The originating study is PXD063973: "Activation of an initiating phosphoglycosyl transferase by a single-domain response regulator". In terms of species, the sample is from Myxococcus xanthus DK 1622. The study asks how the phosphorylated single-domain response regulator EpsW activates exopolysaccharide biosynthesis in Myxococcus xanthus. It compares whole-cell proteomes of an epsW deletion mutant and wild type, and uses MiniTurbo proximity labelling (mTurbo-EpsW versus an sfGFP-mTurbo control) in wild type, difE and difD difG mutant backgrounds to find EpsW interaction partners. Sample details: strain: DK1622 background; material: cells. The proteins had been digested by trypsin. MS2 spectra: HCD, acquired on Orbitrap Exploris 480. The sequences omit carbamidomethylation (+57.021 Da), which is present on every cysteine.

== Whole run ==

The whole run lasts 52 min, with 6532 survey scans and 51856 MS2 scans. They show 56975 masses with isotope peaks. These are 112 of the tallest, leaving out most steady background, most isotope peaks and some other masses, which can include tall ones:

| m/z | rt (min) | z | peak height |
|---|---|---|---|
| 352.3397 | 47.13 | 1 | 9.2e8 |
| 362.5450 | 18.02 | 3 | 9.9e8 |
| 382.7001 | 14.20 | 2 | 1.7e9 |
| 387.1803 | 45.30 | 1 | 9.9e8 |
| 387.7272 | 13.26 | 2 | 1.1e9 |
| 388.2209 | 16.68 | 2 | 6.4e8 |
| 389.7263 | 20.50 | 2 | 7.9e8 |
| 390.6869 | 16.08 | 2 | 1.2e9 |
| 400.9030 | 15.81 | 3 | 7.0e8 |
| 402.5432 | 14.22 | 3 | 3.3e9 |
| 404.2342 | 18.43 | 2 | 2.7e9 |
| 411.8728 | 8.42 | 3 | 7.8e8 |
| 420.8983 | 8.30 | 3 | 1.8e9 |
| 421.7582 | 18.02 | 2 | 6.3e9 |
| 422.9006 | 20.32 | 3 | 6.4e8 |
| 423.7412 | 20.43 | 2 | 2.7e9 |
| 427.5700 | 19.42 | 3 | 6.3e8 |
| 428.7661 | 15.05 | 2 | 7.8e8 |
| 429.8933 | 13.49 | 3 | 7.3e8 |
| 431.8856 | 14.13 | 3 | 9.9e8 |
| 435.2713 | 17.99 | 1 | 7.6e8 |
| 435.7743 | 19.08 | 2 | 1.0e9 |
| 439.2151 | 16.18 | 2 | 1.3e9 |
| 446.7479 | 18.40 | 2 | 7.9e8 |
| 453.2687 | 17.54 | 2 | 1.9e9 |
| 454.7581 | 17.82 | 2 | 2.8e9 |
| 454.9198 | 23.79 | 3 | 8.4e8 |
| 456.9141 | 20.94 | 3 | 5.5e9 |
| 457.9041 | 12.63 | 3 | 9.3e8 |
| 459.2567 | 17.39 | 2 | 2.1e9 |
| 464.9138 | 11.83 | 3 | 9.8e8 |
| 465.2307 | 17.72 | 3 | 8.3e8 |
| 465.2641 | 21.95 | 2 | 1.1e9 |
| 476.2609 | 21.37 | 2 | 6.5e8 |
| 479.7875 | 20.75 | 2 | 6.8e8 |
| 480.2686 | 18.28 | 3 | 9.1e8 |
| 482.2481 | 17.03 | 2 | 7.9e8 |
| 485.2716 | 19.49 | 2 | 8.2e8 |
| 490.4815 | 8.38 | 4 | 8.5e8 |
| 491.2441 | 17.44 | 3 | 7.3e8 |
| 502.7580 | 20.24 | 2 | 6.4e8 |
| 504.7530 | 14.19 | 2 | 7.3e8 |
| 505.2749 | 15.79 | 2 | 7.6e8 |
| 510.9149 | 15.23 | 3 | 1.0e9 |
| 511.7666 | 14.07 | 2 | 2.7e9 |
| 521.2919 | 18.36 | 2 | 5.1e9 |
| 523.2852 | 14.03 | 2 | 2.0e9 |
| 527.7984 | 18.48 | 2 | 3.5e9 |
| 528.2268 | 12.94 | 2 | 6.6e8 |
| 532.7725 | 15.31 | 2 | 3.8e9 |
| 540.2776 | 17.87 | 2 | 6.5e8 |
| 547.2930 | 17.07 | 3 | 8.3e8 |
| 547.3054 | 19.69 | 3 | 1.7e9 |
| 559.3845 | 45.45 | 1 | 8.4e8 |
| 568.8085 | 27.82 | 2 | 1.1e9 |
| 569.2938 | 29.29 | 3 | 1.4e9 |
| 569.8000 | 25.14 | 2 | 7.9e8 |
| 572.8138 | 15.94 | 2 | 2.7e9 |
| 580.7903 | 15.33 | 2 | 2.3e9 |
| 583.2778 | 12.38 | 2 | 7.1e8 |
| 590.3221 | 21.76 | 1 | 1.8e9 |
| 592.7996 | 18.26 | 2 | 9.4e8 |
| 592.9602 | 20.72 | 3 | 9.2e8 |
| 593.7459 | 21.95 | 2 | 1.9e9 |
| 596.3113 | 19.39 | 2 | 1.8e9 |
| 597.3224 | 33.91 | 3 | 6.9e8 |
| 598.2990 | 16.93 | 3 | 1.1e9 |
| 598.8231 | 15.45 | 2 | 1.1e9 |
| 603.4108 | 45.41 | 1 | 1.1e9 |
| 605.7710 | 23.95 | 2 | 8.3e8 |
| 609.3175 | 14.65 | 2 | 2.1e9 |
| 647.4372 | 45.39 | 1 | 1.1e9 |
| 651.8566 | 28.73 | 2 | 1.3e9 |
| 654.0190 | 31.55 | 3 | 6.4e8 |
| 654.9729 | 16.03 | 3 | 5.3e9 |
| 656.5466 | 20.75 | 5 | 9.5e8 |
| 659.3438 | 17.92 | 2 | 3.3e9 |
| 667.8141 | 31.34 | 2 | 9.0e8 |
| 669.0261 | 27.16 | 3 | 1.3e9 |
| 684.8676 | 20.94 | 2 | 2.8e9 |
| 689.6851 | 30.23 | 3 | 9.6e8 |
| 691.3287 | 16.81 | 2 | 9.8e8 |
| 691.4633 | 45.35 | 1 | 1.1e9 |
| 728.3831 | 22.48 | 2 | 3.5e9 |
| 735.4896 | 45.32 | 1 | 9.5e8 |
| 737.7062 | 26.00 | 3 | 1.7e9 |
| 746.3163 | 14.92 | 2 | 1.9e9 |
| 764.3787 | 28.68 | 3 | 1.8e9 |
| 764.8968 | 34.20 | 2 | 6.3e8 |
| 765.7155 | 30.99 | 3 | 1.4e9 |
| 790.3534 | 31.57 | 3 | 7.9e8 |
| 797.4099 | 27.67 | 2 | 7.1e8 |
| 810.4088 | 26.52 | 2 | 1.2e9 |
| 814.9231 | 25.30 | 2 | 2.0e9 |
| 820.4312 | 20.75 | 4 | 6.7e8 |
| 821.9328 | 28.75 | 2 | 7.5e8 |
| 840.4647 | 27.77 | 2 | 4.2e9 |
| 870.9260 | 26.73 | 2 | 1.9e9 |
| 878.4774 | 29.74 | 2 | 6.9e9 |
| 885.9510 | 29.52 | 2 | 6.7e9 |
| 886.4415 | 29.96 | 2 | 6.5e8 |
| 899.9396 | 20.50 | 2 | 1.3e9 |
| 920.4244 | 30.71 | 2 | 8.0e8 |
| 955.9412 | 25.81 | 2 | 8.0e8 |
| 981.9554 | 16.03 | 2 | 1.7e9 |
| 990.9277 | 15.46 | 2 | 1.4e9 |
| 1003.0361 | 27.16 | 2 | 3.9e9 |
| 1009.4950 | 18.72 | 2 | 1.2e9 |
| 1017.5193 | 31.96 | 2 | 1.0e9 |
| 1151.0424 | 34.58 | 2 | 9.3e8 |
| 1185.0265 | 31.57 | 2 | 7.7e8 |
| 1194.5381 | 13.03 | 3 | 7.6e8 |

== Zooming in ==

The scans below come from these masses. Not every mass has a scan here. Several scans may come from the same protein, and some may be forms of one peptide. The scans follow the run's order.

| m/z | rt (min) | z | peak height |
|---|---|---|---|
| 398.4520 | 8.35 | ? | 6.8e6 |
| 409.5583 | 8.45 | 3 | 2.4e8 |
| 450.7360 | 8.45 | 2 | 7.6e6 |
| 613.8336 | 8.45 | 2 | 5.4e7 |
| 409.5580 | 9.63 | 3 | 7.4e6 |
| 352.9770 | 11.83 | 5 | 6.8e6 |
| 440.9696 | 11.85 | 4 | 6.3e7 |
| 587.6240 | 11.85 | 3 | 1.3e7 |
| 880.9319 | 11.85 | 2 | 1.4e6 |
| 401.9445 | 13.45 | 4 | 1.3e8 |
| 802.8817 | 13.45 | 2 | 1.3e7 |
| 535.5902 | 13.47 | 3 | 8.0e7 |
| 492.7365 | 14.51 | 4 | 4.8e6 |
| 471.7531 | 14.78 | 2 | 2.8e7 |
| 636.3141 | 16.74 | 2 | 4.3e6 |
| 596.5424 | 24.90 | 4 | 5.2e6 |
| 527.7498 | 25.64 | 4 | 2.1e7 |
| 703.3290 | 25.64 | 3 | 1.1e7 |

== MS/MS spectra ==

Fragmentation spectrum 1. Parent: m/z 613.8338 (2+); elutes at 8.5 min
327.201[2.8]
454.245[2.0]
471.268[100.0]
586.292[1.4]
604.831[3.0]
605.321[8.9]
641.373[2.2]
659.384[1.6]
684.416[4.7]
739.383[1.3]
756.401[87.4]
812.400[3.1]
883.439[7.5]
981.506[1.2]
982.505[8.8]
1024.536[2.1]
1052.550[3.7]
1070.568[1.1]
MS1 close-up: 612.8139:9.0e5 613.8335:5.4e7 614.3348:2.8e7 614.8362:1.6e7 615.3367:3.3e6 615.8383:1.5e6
Interpretation: NIVASRDPQAR
Match probability: 0.99
Peak identities: 471.268 = y4; 756.401 = b7; 605.321 = p-NH3++; 982.505 = y9-NH3; 883.439 = y8-NH3; 1052.550 = b10; 812.400 = y7-NH3; 604.831 = p-H2O++; 327.201 = b3; 641.373 = b6; 454.245 = y4-NH3; 586.292 = y5; 739.383 = b7-NH3; 981.506 = b9

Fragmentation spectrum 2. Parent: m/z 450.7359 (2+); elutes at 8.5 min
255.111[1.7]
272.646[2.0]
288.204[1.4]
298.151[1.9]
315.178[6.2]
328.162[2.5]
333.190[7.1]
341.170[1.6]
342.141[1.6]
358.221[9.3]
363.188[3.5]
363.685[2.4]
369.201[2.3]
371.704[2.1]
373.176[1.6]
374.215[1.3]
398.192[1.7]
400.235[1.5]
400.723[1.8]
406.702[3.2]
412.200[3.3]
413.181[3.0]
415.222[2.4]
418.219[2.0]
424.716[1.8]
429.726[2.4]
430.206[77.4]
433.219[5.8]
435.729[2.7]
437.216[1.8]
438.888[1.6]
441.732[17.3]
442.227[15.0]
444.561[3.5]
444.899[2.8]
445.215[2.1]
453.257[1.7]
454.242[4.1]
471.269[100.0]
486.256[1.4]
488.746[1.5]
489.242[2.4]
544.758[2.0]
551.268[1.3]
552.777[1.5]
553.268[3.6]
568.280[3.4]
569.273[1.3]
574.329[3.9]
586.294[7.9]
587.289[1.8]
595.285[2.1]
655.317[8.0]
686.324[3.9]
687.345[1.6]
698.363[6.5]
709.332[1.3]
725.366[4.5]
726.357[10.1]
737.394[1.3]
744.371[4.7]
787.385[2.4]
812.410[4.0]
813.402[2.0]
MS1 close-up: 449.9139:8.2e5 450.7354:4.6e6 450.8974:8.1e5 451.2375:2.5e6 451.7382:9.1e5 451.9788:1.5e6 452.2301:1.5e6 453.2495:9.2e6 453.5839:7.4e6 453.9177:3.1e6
Relative to scan 1, this peptide measures about 326.20 Da lighter. The two peak together, so the shorter may have broken off the longer in the ion source. Shared peaks include scan 1's y4 and y5. Shifted by that mass: scan 1's b6 to 315.178 (b3 here), b7 to 430.206 (b4 here), b9 to 655.317 (b6 here), b10 to 726.357 (b7 here).
Interpretation: ASRDPQAR
Match probability: 0.99
Peak identities: 471.269 = y4; 430.206 = b4; 441.732 = p-H2O++; 442.227 = p-NH3++; 726.357 = b7; 655.317 = b6; 586.294 = y5; 698.363 = a7; 315.178 = b3; 725.366 = y6-NH3; 454.242 = y4-NH3; 812.410 = y7-NH3; 363.188 = y6-NH3++; 568.280 = y5-H2O; 412.200 = b4-H2O; 406.702 = y7-NH3++; 413.181 = b4-NH3; 328.162 = b6++; 415.222 = y7++; 363.685 = b7++; 371.704 = y6++; 298.151 = b3-NH3; 453.257 = y4-H2O; 709.332 = b7-NH3; 374.215 = y3; 569.273 = y5-NH3

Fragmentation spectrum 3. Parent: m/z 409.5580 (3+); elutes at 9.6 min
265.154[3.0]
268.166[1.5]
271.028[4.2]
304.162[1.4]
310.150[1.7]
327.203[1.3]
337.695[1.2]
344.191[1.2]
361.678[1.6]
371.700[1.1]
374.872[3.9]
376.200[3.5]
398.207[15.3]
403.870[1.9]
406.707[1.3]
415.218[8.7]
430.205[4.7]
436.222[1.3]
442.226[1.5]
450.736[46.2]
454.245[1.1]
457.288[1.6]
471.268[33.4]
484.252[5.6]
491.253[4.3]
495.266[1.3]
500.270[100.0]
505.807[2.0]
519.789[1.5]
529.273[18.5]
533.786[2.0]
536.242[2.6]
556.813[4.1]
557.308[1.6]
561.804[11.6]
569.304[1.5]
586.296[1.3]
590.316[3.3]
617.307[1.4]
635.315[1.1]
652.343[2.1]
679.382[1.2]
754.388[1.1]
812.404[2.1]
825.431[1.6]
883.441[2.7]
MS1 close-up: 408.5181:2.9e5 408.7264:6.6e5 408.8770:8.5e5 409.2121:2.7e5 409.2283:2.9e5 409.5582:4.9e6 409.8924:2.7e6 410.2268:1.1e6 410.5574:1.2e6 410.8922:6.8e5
The same neutral mass as scan 1, in a different charge state. Recurring here: scan 1's b3, y4 and y5.
Interpretation: NIVASRDPQAR
Match probability: 0.99
Peak identities: 500.270 = y9++; 450.736 = y8++; 471.268 = y4; 415.218 = y7++; 430.205 = int(ASRD); 556.813 = y10++; 883.441 = y8-NH3; 812.404 = y7-NH3; 442.226 = y8-NH3++; 586.296 = y5; 406.707 = y7-NH3++; 327.203 = b3; 371.700 = y6++; 454.245 = y4-NH3

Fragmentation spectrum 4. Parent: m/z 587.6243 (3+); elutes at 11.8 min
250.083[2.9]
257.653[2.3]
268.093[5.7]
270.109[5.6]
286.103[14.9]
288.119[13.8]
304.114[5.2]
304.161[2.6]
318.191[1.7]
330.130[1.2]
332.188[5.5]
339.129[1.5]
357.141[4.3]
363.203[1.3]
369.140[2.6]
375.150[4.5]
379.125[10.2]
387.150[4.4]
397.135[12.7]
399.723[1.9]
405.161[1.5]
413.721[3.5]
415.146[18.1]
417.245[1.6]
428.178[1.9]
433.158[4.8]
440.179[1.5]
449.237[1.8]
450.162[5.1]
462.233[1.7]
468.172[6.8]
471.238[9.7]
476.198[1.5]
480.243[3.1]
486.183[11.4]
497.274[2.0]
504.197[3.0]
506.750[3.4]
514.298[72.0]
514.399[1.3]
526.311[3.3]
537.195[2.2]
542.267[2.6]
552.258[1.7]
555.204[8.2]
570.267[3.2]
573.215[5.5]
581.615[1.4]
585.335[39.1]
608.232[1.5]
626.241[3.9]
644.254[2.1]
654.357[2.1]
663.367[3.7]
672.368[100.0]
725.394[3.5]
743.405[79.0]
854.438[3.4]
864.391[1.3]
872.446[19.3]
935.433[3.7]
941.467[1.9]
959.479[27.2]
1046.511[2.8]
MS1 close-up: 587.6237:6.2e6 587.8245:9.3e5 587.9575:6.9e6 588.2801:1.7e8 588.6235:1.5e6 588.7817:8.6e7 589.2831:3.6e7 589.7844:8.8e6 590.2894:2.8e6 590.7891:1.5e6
Interpretation: RQLQHYADALNTHHG
Match probability: 0.90
Peak identities: 332.188 = b5++; 663.367 = b5; 935.433 = y9; 413.721 = b6++; 506.750 = b8++; 526.311 = b4; 542.267 = b9++; 449.237 = b7++; 581.615 = p-H2O+++; 864.391 = y8
Likely interfering peptide: ESSEASAPLER (2+, m/z 588.28): 304.114 = b3; 304.161 = y2; 417.245 = y3; 433.158 = b4; 514.298 = y4; 585.335 = y5; 672.368 = y6; 743.405 = y7; 872.446 = y8; 959.479 = y9; 1046.511 = y10

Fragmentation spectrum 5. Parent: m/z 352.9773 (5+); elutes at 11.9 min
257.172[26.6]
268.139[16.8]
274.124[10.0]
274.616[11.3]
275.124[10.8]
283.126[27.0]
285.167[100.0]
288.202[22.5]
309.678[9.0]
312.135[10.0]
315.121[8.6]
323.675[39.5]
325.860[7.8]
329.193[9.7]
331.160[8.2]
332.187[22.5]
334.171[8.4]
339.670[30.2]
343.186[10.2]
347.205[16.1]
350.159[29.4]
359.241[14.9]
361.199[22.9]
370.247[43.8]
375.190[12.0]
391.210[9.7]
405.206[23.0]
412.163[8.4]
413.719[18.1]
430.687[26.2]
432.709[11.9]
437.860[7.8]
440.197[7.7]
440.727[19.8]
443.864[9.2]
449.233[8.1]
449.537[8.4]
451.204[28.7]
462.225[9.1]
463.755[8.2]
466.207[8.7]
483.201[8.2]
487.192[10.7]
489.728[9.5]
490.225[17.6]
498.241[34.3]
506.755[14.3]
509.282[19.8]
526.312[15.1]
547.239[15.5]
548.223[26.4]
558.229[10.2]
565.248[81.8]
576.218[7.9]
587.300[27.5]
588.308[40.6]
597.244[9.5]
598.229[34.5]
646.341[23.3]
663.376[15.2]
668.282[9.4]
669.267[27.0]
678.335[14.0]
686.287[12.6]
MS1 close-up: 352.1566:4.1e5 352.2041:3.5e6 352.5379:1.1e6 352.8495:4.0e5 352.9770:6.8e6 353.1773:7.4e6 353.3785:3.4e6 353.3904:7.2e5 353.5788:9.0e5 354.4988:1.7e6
The same neutral mass as scan 4, at another charge and at about the same time. Recurring here: scan 4's b4, b5, b5++, b6++, b7++ and b8++.
Interpretation: RQLQHYADALNTHHG
Match probability: 0.99
Peak identities: 285.167 = b2; 565.248 = y5; 323.675 = b5-NH3++; 498.241 = b8-NH3++; 339.670 = y6++; 350.159 = y3; 451.204 = y4; 283.126 = y5++; 257.172 = a2; 548.223 = y5-NH3; 646.341 = b5-NH3; 405.206 = b6-NH3++; 332.187 = b5++; 509.282 = b4-NH3; 440.727 = b7-NH3++; 413.719 = b6++; 268.139 = b2-NH3; 547.239 = y5-H2O; 663.376 = b5; 526.312 = b4; 506.755 = b8++; 678.335 = y6; 375.190 = y7++; 432.709 = y8++; 274.616 = y5-NH3++; 275.124 = int(HH); 487.192 = int(HYAD); 274.124 = y5-H2O++; 331.160 = y6-NH3++; 449.233 = b7++

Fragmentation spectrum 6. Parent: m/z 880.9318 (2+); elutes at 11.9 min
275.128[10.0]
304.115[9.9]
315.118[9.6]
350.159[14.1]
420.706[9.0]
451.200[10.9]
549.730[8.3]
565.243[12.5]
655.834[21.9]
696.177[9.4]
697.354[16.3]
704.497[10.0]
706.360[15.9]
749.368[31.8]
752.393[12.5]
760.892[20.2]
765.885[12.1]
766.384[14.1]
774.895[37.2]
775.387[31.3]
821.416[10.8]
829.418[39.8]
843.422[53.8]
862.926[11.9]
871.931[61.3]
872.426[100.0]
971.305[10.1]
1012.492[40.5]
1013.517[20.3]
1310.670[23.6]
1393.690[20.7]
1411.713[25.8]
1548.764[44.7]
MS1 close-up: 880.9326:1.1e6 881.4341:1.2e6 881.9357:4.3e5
The same neutral mass as scan 5, in a different charge state and at about the same time. Recurring here: scan 5's y3, y4 and y5.
Interpretation: RQLQHYADALNTHHG
Match probability: 0.90
Peak identities: 872.426 = p-NH3++; 871.931 = p-H2O++; 843.422 = b14++; 1548.764 = b13; 1012.492 = b8; 774.895 = b13++; 749.368 = y7; 1411.713 = b12; 1310.670 = b11; 655.834 = b11++; 1393.690 = b12-H2O; 697.354 = b12-H2O++; 706.360 = b12++; 350.159 = y3; 766.384 = b13-NH3++; 565.243 = y5; 765.885 = b13-H2O++; 451.200 = y4; 275.128 = int(HH)

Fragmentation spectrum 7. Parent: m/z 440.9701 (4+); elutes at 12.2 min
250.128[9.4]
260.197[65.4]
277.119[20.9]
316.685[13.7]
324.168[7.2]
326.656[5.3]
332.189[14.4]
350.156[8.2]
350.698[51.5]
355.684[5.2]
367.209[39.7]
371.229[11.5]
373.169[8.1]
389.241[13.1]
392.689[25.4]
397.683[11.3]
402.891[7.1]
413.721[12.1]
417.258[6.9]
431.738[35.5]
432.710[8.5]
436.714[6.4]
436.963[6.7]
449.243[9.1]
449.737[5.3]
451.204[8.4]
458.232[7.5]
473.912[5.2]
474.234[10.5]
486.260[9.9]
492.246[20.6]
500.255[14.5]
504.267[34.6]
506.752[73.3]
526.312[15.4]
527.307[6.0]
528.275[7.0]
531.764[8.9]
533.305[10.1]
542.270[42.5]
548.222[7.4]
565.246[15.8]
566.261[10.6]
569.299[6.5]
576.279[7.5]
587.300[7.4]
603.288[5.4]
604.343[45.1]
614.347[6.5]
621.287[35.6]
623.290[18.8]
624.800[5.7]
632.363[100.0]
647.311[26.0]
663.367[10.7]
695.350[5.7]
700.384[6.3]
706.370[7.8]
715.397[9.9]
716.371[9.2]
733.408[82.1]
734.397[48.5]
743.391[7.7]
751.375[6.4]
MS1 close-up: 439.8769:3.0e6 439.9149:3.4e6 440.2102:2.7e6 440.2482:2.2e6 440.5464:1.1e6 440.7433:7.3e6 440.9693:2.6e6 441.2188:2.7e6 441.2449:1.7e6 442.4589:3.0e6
The same neutral mass as scan 4, in a different charge state and at about the same time. The peaks in common include scan 4's b4, b5, b5++, b6++, b7++, b8++ and b9++.
Interpretation: RQLQHYADALNTHHG
Match probability: 0.99
Peak identities: 506.752 = b8++; 542.270 = b9++; 647.311 = b11-NH3++; 565.246 = y5; 526.312 = b4; 332.189 = b5++; 413.721 = b6++; 663.367 = b5; 449.243 = b7++; 432.710 = y8++; 451.204 = y4; 350.156 = y3; 706.370 = b12++; 548.222 = y5-NH3; 436.963 = p-NH3++++ iso1; 436.714 = p-NH3++++

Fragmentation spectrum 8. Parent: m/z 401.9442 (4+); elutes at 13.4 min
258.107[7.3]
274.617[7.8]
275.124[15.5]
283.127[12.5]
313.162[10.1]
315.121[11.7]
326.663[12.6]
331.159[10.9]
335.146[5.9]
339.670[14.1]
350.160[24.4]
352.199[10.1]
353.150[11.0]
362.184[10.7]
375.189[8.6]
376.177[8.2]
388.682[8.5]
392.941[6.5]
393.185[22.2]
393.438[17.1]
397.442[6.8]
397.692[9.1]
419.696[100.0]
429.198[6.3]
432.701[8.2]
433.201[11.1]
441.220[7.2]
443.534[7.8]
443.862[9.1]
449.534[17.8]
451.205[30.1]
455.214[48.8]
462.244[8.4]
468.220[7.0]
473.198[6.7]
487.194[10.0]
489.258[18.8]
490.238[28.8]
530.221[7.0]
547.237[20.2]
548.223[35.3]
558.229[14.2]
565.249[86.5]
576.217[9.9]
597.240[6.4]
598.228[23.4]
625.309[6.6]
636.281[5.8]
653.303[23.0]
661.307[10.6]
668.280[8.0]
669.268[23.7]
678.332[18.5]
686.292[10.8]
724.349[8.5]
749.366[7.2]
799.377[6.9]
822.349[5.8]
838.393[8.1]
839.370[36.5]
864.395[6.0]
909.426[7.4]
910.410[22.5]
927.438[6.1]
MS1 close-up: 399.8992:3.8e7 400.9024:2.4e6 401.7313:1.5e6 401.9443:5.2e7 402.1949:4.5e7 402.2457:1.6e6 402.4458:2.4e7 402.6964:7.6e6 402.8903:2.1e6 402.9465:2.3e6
Relative to scan 6, the neutral mass is about 156.10 Da lighter. Recurring here: scan 6's y3, y4, y5 and y7.
Interpretation: QLQHYADALNTHHG
Match probability: 0.99
Peak identities: 419.696 = b7-H2O++; 565.249 = y5; 455.214 = y12+++; 839.370 = b7-NH3; 548.223 = y5-NH3; 451.205 = y4; 490.238 = b4-NH3; 350.160 = y3; 653.303 = b5-NH3; 910.410 = b8-NH3; 547.237 = y5-H2O; 489.258 = b4-H2O; 678.332 = y6; 275.124 = int(HH); 339.670 = y6++; 326.663 = b5-H2O++; 283.127 = y5++; 433.201 = y4-H2O; 331.159 = y6-NH3++; 362.184 = b6-H2O++; 661.307 = y6-NH3; 352.199 = b3-H2O; 487.194 = int(HYAD); 397.692 = p-NH3++++; 375.189 = y7++; 724.349 = b6-NH3; 432.701 = y8++; 838.393 = b7-H2O; 274.617 = y5-NH3++; 909.426 = b8-H2O; 258.107 = int(ADA); 749.366 = y7; 468.220 = y9++; 397.442 = p-H2O++++; 927.438 = b8; 864.395 = y8

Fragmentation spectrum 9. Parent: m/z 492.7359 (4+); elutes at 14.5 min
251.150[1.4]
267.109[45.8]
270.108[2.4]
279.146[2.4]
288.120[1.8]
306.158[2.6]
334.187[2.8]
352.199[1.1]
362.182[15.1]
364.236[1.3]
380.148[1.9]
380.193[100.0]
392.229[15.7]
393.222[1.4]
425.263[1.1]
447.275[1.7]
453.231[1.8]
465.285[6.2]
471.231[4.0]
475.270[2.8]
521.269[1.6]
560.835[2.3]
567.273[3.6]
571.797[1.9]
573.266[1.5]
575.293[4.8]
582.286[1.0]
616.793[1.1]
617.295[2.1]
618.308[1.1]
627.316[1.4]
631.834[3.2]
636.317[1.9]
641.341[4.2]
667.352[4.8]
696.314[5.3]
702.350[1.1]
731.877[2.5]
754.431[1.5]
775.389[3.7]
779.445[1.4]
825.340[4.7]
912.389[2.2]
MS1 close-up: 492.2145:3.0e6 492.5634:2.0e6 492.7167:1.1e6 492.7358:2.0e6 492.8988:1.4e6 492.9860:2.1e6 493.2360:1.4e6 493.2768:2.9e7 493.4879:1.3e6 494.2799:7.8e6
Interpretation: GMETSEALSEHIRDHAGK
Match probability: 0.90
Peak identities: 575.293 = y10++; 667.352 = y12++; 775.389 = y14++; 631.834 = y11++; 731.877 = y13++

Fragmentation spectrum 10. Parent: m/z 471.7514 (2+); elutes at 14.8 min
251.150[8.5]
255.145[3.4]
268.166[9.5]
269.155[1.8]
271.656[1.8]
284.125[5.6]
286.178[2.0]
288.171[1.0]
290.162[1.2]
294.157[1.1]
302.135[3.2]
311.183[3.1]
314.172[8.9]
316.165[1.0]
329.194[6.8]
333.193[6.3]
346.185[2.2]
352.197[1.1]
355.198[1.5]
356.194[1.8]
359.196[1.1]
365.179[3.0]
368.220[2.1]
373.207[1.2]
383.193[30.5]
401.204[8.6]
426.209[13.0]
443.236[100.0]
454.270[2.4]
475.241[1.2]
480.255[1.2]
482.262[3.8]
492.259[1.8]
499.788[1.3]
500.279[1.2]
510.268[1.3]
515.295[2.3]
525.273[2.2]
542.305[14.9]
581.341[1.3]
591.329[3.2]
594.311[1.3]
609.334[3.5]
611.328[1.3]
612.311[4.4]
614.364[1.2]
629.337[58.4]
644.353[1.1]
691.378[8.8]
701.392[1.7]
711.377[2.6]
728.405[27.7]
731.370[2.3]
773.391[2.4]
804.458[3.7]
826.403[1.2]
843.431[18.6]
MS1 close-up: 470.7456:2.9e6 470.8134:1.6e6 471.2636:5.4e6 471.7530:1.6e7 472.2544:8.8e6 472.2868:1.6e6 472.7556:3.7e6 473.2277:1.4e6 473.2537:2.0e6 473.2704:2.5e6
Interpretation: VDVSVPGRN
Match probability: 0.99
Peak identities: 443.236 = y4; 629.337 = y6; 383.193 = b4-H2O; 728.405 = y7; 843.431 = y8; 542.305 = y5; 426.209 = y4-NH3; 314.172 = b3; 401.204 = b4; 284.125 = int(DVS-H2O); 612.311 = y6-NH3; 482.262 = b5-H2O; 302.135 = int(DVS); 311.183 = int(PGR); 711.377 = y7-NH3; 525.273 = y5-NH3; 346.185 = y3; 286.178 = a3; 271.656 = y5++; 356.194 = y7-NH3++; 611.328 = y6-H2O; 826.403 = y8-NH3; 373.207 = a4

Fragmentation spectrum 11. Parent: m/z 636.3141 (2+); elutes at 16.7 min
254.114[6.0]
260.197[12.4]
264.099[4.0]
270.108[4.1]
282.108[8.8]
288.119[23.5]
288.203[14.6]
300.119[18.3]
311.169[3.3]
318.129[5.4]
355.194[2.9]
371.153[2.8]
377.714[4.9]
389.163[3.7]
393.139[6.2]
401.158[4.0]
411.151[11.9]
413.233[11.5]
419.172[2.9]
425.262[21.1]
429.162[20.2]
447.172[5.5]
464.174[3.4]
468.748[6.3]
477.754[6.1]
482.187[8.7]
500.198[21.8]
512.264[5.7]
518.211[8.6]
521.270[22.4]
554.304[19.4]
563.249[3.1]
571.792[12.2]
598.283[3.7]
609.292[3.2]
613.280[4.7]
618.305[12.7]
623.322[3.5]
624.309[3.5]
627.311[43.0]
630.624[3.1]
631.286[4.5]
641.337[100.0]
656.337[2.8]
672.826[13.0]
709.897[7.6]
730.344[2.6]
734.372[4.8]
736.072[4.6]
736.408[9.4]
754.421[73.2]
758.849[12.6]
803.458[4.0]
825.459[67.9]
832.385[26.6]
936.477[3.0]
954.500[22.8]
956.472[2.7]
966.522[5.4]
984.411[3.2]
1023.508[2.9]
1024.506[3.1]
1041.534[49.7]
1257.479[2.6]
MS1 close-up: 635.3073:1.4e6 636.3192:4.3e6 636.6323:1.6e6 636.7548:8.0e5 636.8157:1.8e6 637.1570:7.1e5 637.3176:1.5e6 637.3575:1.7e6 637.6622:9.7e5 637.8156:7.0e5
Interpretation: ETSEALSEHIR
Match probability: 0.99
Peak identities: 641.337 = y5; 754.421 = y6; 825.459 = y7; 1041.534 = y9; 627.311 = p-H2O++; 288.119 = int(SEA); 954.500 = y8; 521.270 = y9++; 500.198 = b5-H2O; 425.262 = y3; 429.162 = b4-H2O; 554.304 = y4; 300.119 = b3-H2O; 288.203 = y2; 571.792 = y10++; 413.233 = y7++; 736.408 = y6-H2O; 518.211 = b5; 468.748 = y8-H2O++; 477.754 = y8++; 512.264 = y9-H2O++; 447.172 = b4; 318.129 = b3; 377.714 = y6++; 613.280 = b6-H2O; 270.108 = int(SEA-H2O); 624.309 = y5-NH3; 623.322 = y5-H2O; 1024.506 = y9-NH3

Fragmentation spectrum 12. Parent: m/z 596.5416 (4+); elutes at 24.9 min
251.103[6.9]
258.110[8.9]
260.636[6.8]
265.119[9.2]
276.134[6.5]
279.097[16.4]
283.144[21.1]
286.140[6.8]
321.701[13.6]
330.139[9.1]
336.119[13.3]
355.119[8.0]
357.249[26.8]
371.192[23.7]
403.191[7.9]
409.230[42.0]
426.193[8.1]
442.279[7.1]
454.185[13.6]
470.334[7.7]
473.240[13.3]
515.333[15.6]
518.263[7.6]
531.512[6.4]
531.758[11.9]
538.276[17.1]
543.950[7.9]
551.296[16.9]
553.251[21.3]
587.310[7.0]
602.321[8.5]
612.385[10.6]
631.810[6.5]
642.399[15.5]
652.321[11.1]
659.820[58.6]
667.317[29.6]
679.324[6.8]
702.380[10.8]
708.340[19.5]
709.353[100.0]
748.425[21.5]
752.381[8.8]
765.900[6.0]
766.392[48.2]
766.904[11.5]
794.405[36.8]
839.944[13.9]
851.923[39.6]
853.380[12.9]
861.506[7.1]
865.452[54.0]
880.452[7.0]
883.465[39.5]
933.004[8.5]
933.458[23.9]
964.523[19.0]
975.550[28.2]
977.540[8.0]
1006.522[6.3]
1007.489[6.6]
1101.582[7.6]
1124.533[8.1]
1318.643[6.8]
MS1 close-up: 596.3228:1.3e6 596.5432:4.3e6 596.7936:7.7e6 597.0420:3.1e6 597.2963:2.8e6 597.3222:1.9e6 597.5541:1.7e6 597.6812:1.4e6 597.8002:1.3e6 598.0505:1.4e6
Interpretation: LEQFYDGIVGCHVVVEEPHR
Match probability: 0.99
Peak identities: 709.353 = y12++; 659.820 = y11++; 865.452 = y7; 766.392 = y6; 409.230 = y3; 851.923 = y15++; 794.405 = y14++; 667.317 = y5; 933.458 = y16++; 371.192 = b3; 964.523 = y8; 538.276 = y4; 551.296 = y9++; 279.097 = int(YD); 454.185 = int(VGCH); 336.119 = int(YDG); 473.240 = y12+++; 853.380 = b7; 258.110 = int(EQ); 355.119 = int(GCH); 518.263 = b4; 1101.582 = y9; 251.103 = int(YD-CO); 260.636 = y4-H2O++; 286.140 = int(DGI); 1318.643 = y11; 276.134 = int(QF); 765.900 = y13++
Likely interfering peptide: SQNLYDIPLK (2+, m/z 595.82): 330.139 = b3; 357.249 = y3; 470.334 = y4; 748.425 = y6; 861.506 = y7; 975.550 = y8

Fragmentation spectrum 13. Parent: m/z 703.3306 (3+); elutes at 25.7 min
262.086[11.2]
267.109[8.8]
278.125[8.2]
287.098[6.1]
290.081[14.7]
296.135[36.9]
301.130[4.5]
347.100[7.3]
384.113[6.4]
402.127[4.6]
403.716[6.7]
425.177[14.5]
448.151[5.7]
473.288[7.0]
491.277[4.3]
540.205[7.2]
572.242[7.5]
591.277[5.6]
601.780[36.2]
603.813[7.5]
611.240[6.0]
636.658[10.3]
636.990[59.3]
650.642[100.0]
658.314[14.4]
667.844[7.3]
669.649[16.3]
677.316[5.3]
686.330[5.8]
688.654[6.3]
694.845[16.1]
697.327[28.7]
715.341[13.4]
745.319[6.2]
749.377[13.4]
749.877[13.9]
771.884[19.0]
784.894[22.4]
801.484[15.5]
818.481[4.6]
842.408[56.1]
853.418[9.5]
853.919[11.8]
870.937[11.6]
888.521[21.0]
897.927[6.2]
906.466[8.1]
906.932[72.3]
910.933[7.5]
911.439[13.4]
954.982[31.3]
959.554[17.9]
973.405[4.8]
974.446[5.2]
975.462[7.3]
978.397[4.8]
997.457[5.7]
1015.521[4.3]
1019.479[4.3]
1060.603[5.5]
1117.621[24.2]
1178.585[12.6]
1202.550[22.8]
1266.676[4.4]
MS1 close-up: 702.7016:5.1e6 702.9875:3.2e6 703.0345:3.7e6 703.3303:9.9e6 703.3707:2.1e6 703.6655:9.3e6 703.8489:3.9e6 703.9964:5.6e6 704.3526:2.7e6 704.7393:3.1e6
Interpretation: TGHEDAYQAVTEAFDAARR
Match probability: 0.99
Peak identities: 650.642 = y17+++; 906.932 = y16++; 842.408 = y15++; 296.135 = b3; 697.327 = p-H2O+++; 784.894 = y14++; 669.649 = y18+++; 425.177 = b4; 749.877 = y13++ iso1; 749.377 = y13++; 278.125 = b3-H2O; 603.813 = y11++; 975.462 = y17++; 667.844 = y12++; 540.205 = b5; 473.288 = y4; 403.716 = y7++; 897.927 = y16-H2O++; 611.240 = b6; 973.405 = b9; 1019.479 = y9-NH3
Likely interfering peptide: GGGDDYLNLPMTKDEYYR (3+, m/z 702.98): 287.098 = b4; 402.127 = b5; 745.319 = y5; 1202.550 = y9

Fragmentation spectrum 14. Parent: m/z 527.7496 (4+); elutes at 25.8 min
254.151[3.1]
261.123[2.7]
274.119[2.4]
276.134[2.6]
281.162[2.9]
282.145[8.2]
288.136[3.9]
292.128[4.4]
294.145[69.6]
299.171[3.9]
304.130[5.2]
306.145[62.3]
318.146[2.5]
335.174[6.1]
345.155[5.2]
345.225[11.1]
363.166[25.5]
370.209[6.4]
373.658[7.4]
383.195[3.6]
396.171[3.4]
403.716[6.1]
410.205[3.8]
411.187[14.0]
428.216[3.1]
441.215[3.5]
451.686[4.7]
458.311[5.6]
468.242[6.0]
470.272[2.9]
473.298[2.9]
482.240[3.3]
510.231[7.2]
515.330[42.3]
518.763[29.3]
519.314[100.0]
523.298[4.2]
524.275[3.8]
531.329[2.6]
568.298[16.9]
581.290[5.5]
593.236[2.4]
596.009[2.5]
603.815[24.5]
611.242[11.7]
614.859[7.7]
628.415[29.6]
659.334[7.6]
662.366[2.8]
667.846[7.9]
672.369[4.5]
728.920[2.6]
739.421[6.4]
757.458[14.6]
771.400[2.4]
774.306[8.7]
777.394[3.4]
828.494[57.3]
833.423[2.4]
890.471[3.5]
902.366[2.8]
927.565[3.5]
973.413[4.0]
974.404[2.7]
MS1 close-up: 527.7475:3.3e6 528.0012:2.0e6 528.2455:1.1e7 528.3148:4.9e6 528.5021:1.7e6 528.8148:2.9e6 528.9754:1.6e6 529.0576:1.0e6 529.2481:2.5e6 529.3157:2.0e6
Same neutral mass as scan 13, at another charge and at about the same time. The peaks in common include scan 13's b6, y4, y7++, y11++ and y12++.
Interpretation: TGHEDAYQAVTEAFDAARR
Match probability: 0.90
Peak identities: 518.763 = y9++; 603.815 = y11++; 568.298 = y10++; 611.242 = b6; 774.306 = b7; 667.846 = y12++; 659.334 = y12-NH3++; 403.716 = y7++; 468.242 = y8++; 451.686 = b8++; 473.298 = y4; 902.366 = b8; 593.236 = b6-H2O

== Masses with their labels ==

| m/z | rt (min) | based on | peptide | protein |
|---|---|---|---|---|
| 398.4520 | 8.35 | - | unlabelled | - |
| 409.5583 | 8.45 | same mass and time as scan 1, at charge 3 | NIVASRDPQAR | Sigma 54 modulation protein (Q1DF46) |
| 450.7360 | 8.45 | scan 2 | ASRDPQAR | Sigma 54 modulation protein (Q1DF46) |
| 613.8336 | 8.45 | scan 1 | NIVASRDPQAR | Sigma 54 modulation protein (Q1DF46) |
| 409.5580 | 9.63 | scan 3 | NIVASRDPQAR | Sigma 54 modulation protein (Q1DF46) |
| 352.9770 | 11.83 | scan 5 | RQLQHYADALNTHHG | Sigma 54 modulation protein (Q1DF46) |
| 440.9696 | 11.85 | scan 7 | RQLQHYADALNTHHG | Sigma 54 modulation protein (Q1DF46) |
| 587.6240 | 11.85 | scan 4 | RQLQHYADALNTHHG | Sigma 54 modulation protein (Q1DF46) |
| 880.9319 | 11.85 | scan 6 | RQLQHYADALNTHHG | Sigma 54 modulation protein (Q1DF46) |
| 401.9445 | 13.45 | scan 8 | QLQHYADALNTHHG | Sigma 54 modulation protein (Q1DF46) |
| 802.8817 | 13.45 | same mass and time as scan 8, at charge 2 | QLQHYADALNTHHG | Sigma 54 modulation protein (Q1DF46) |
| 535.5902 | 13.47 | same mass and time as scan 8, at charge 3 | QLQHYADALNTHHG | Sigma 54 modulation protein (Q1DF46) |
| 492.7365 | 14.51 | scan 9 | GMETSEALSEHIRDHAGK | Sigma 54 modulation protein (Q1DF46) |
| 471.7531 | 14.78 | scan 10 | VDVSVPGRN | Sigma 54 modulation protein (Q1DF46) |
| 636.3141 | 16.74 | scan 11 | ETSEALSEHIR | Sigma 54 modulation protein (Q1DF46) |
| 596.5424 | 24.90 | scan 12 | LEQFYDGIVGCHVVVEEPHR | Sigma 54 modulation protein (Q1DF46) |
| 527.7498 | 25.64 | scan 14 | TGHEDAYQAVTEAFDAARR | Sigma 54 modulation protein (Q1DF46) |
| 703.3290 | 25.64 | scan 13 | TGHEDAYQAVTEAFDAARR | Sigma 54 modulation protein (Q1DF46) |

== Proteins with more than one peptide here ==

- Scans 1, 2, 3, 4, 5, 6, 7, 8, 9, 10, 11, 12, 13 and 14: 9 peptides of Sigma 54 modulation protein (MXAN_0457, Q1DF46). These scans cover residues 11-48 and 60-111 of its 111 residues.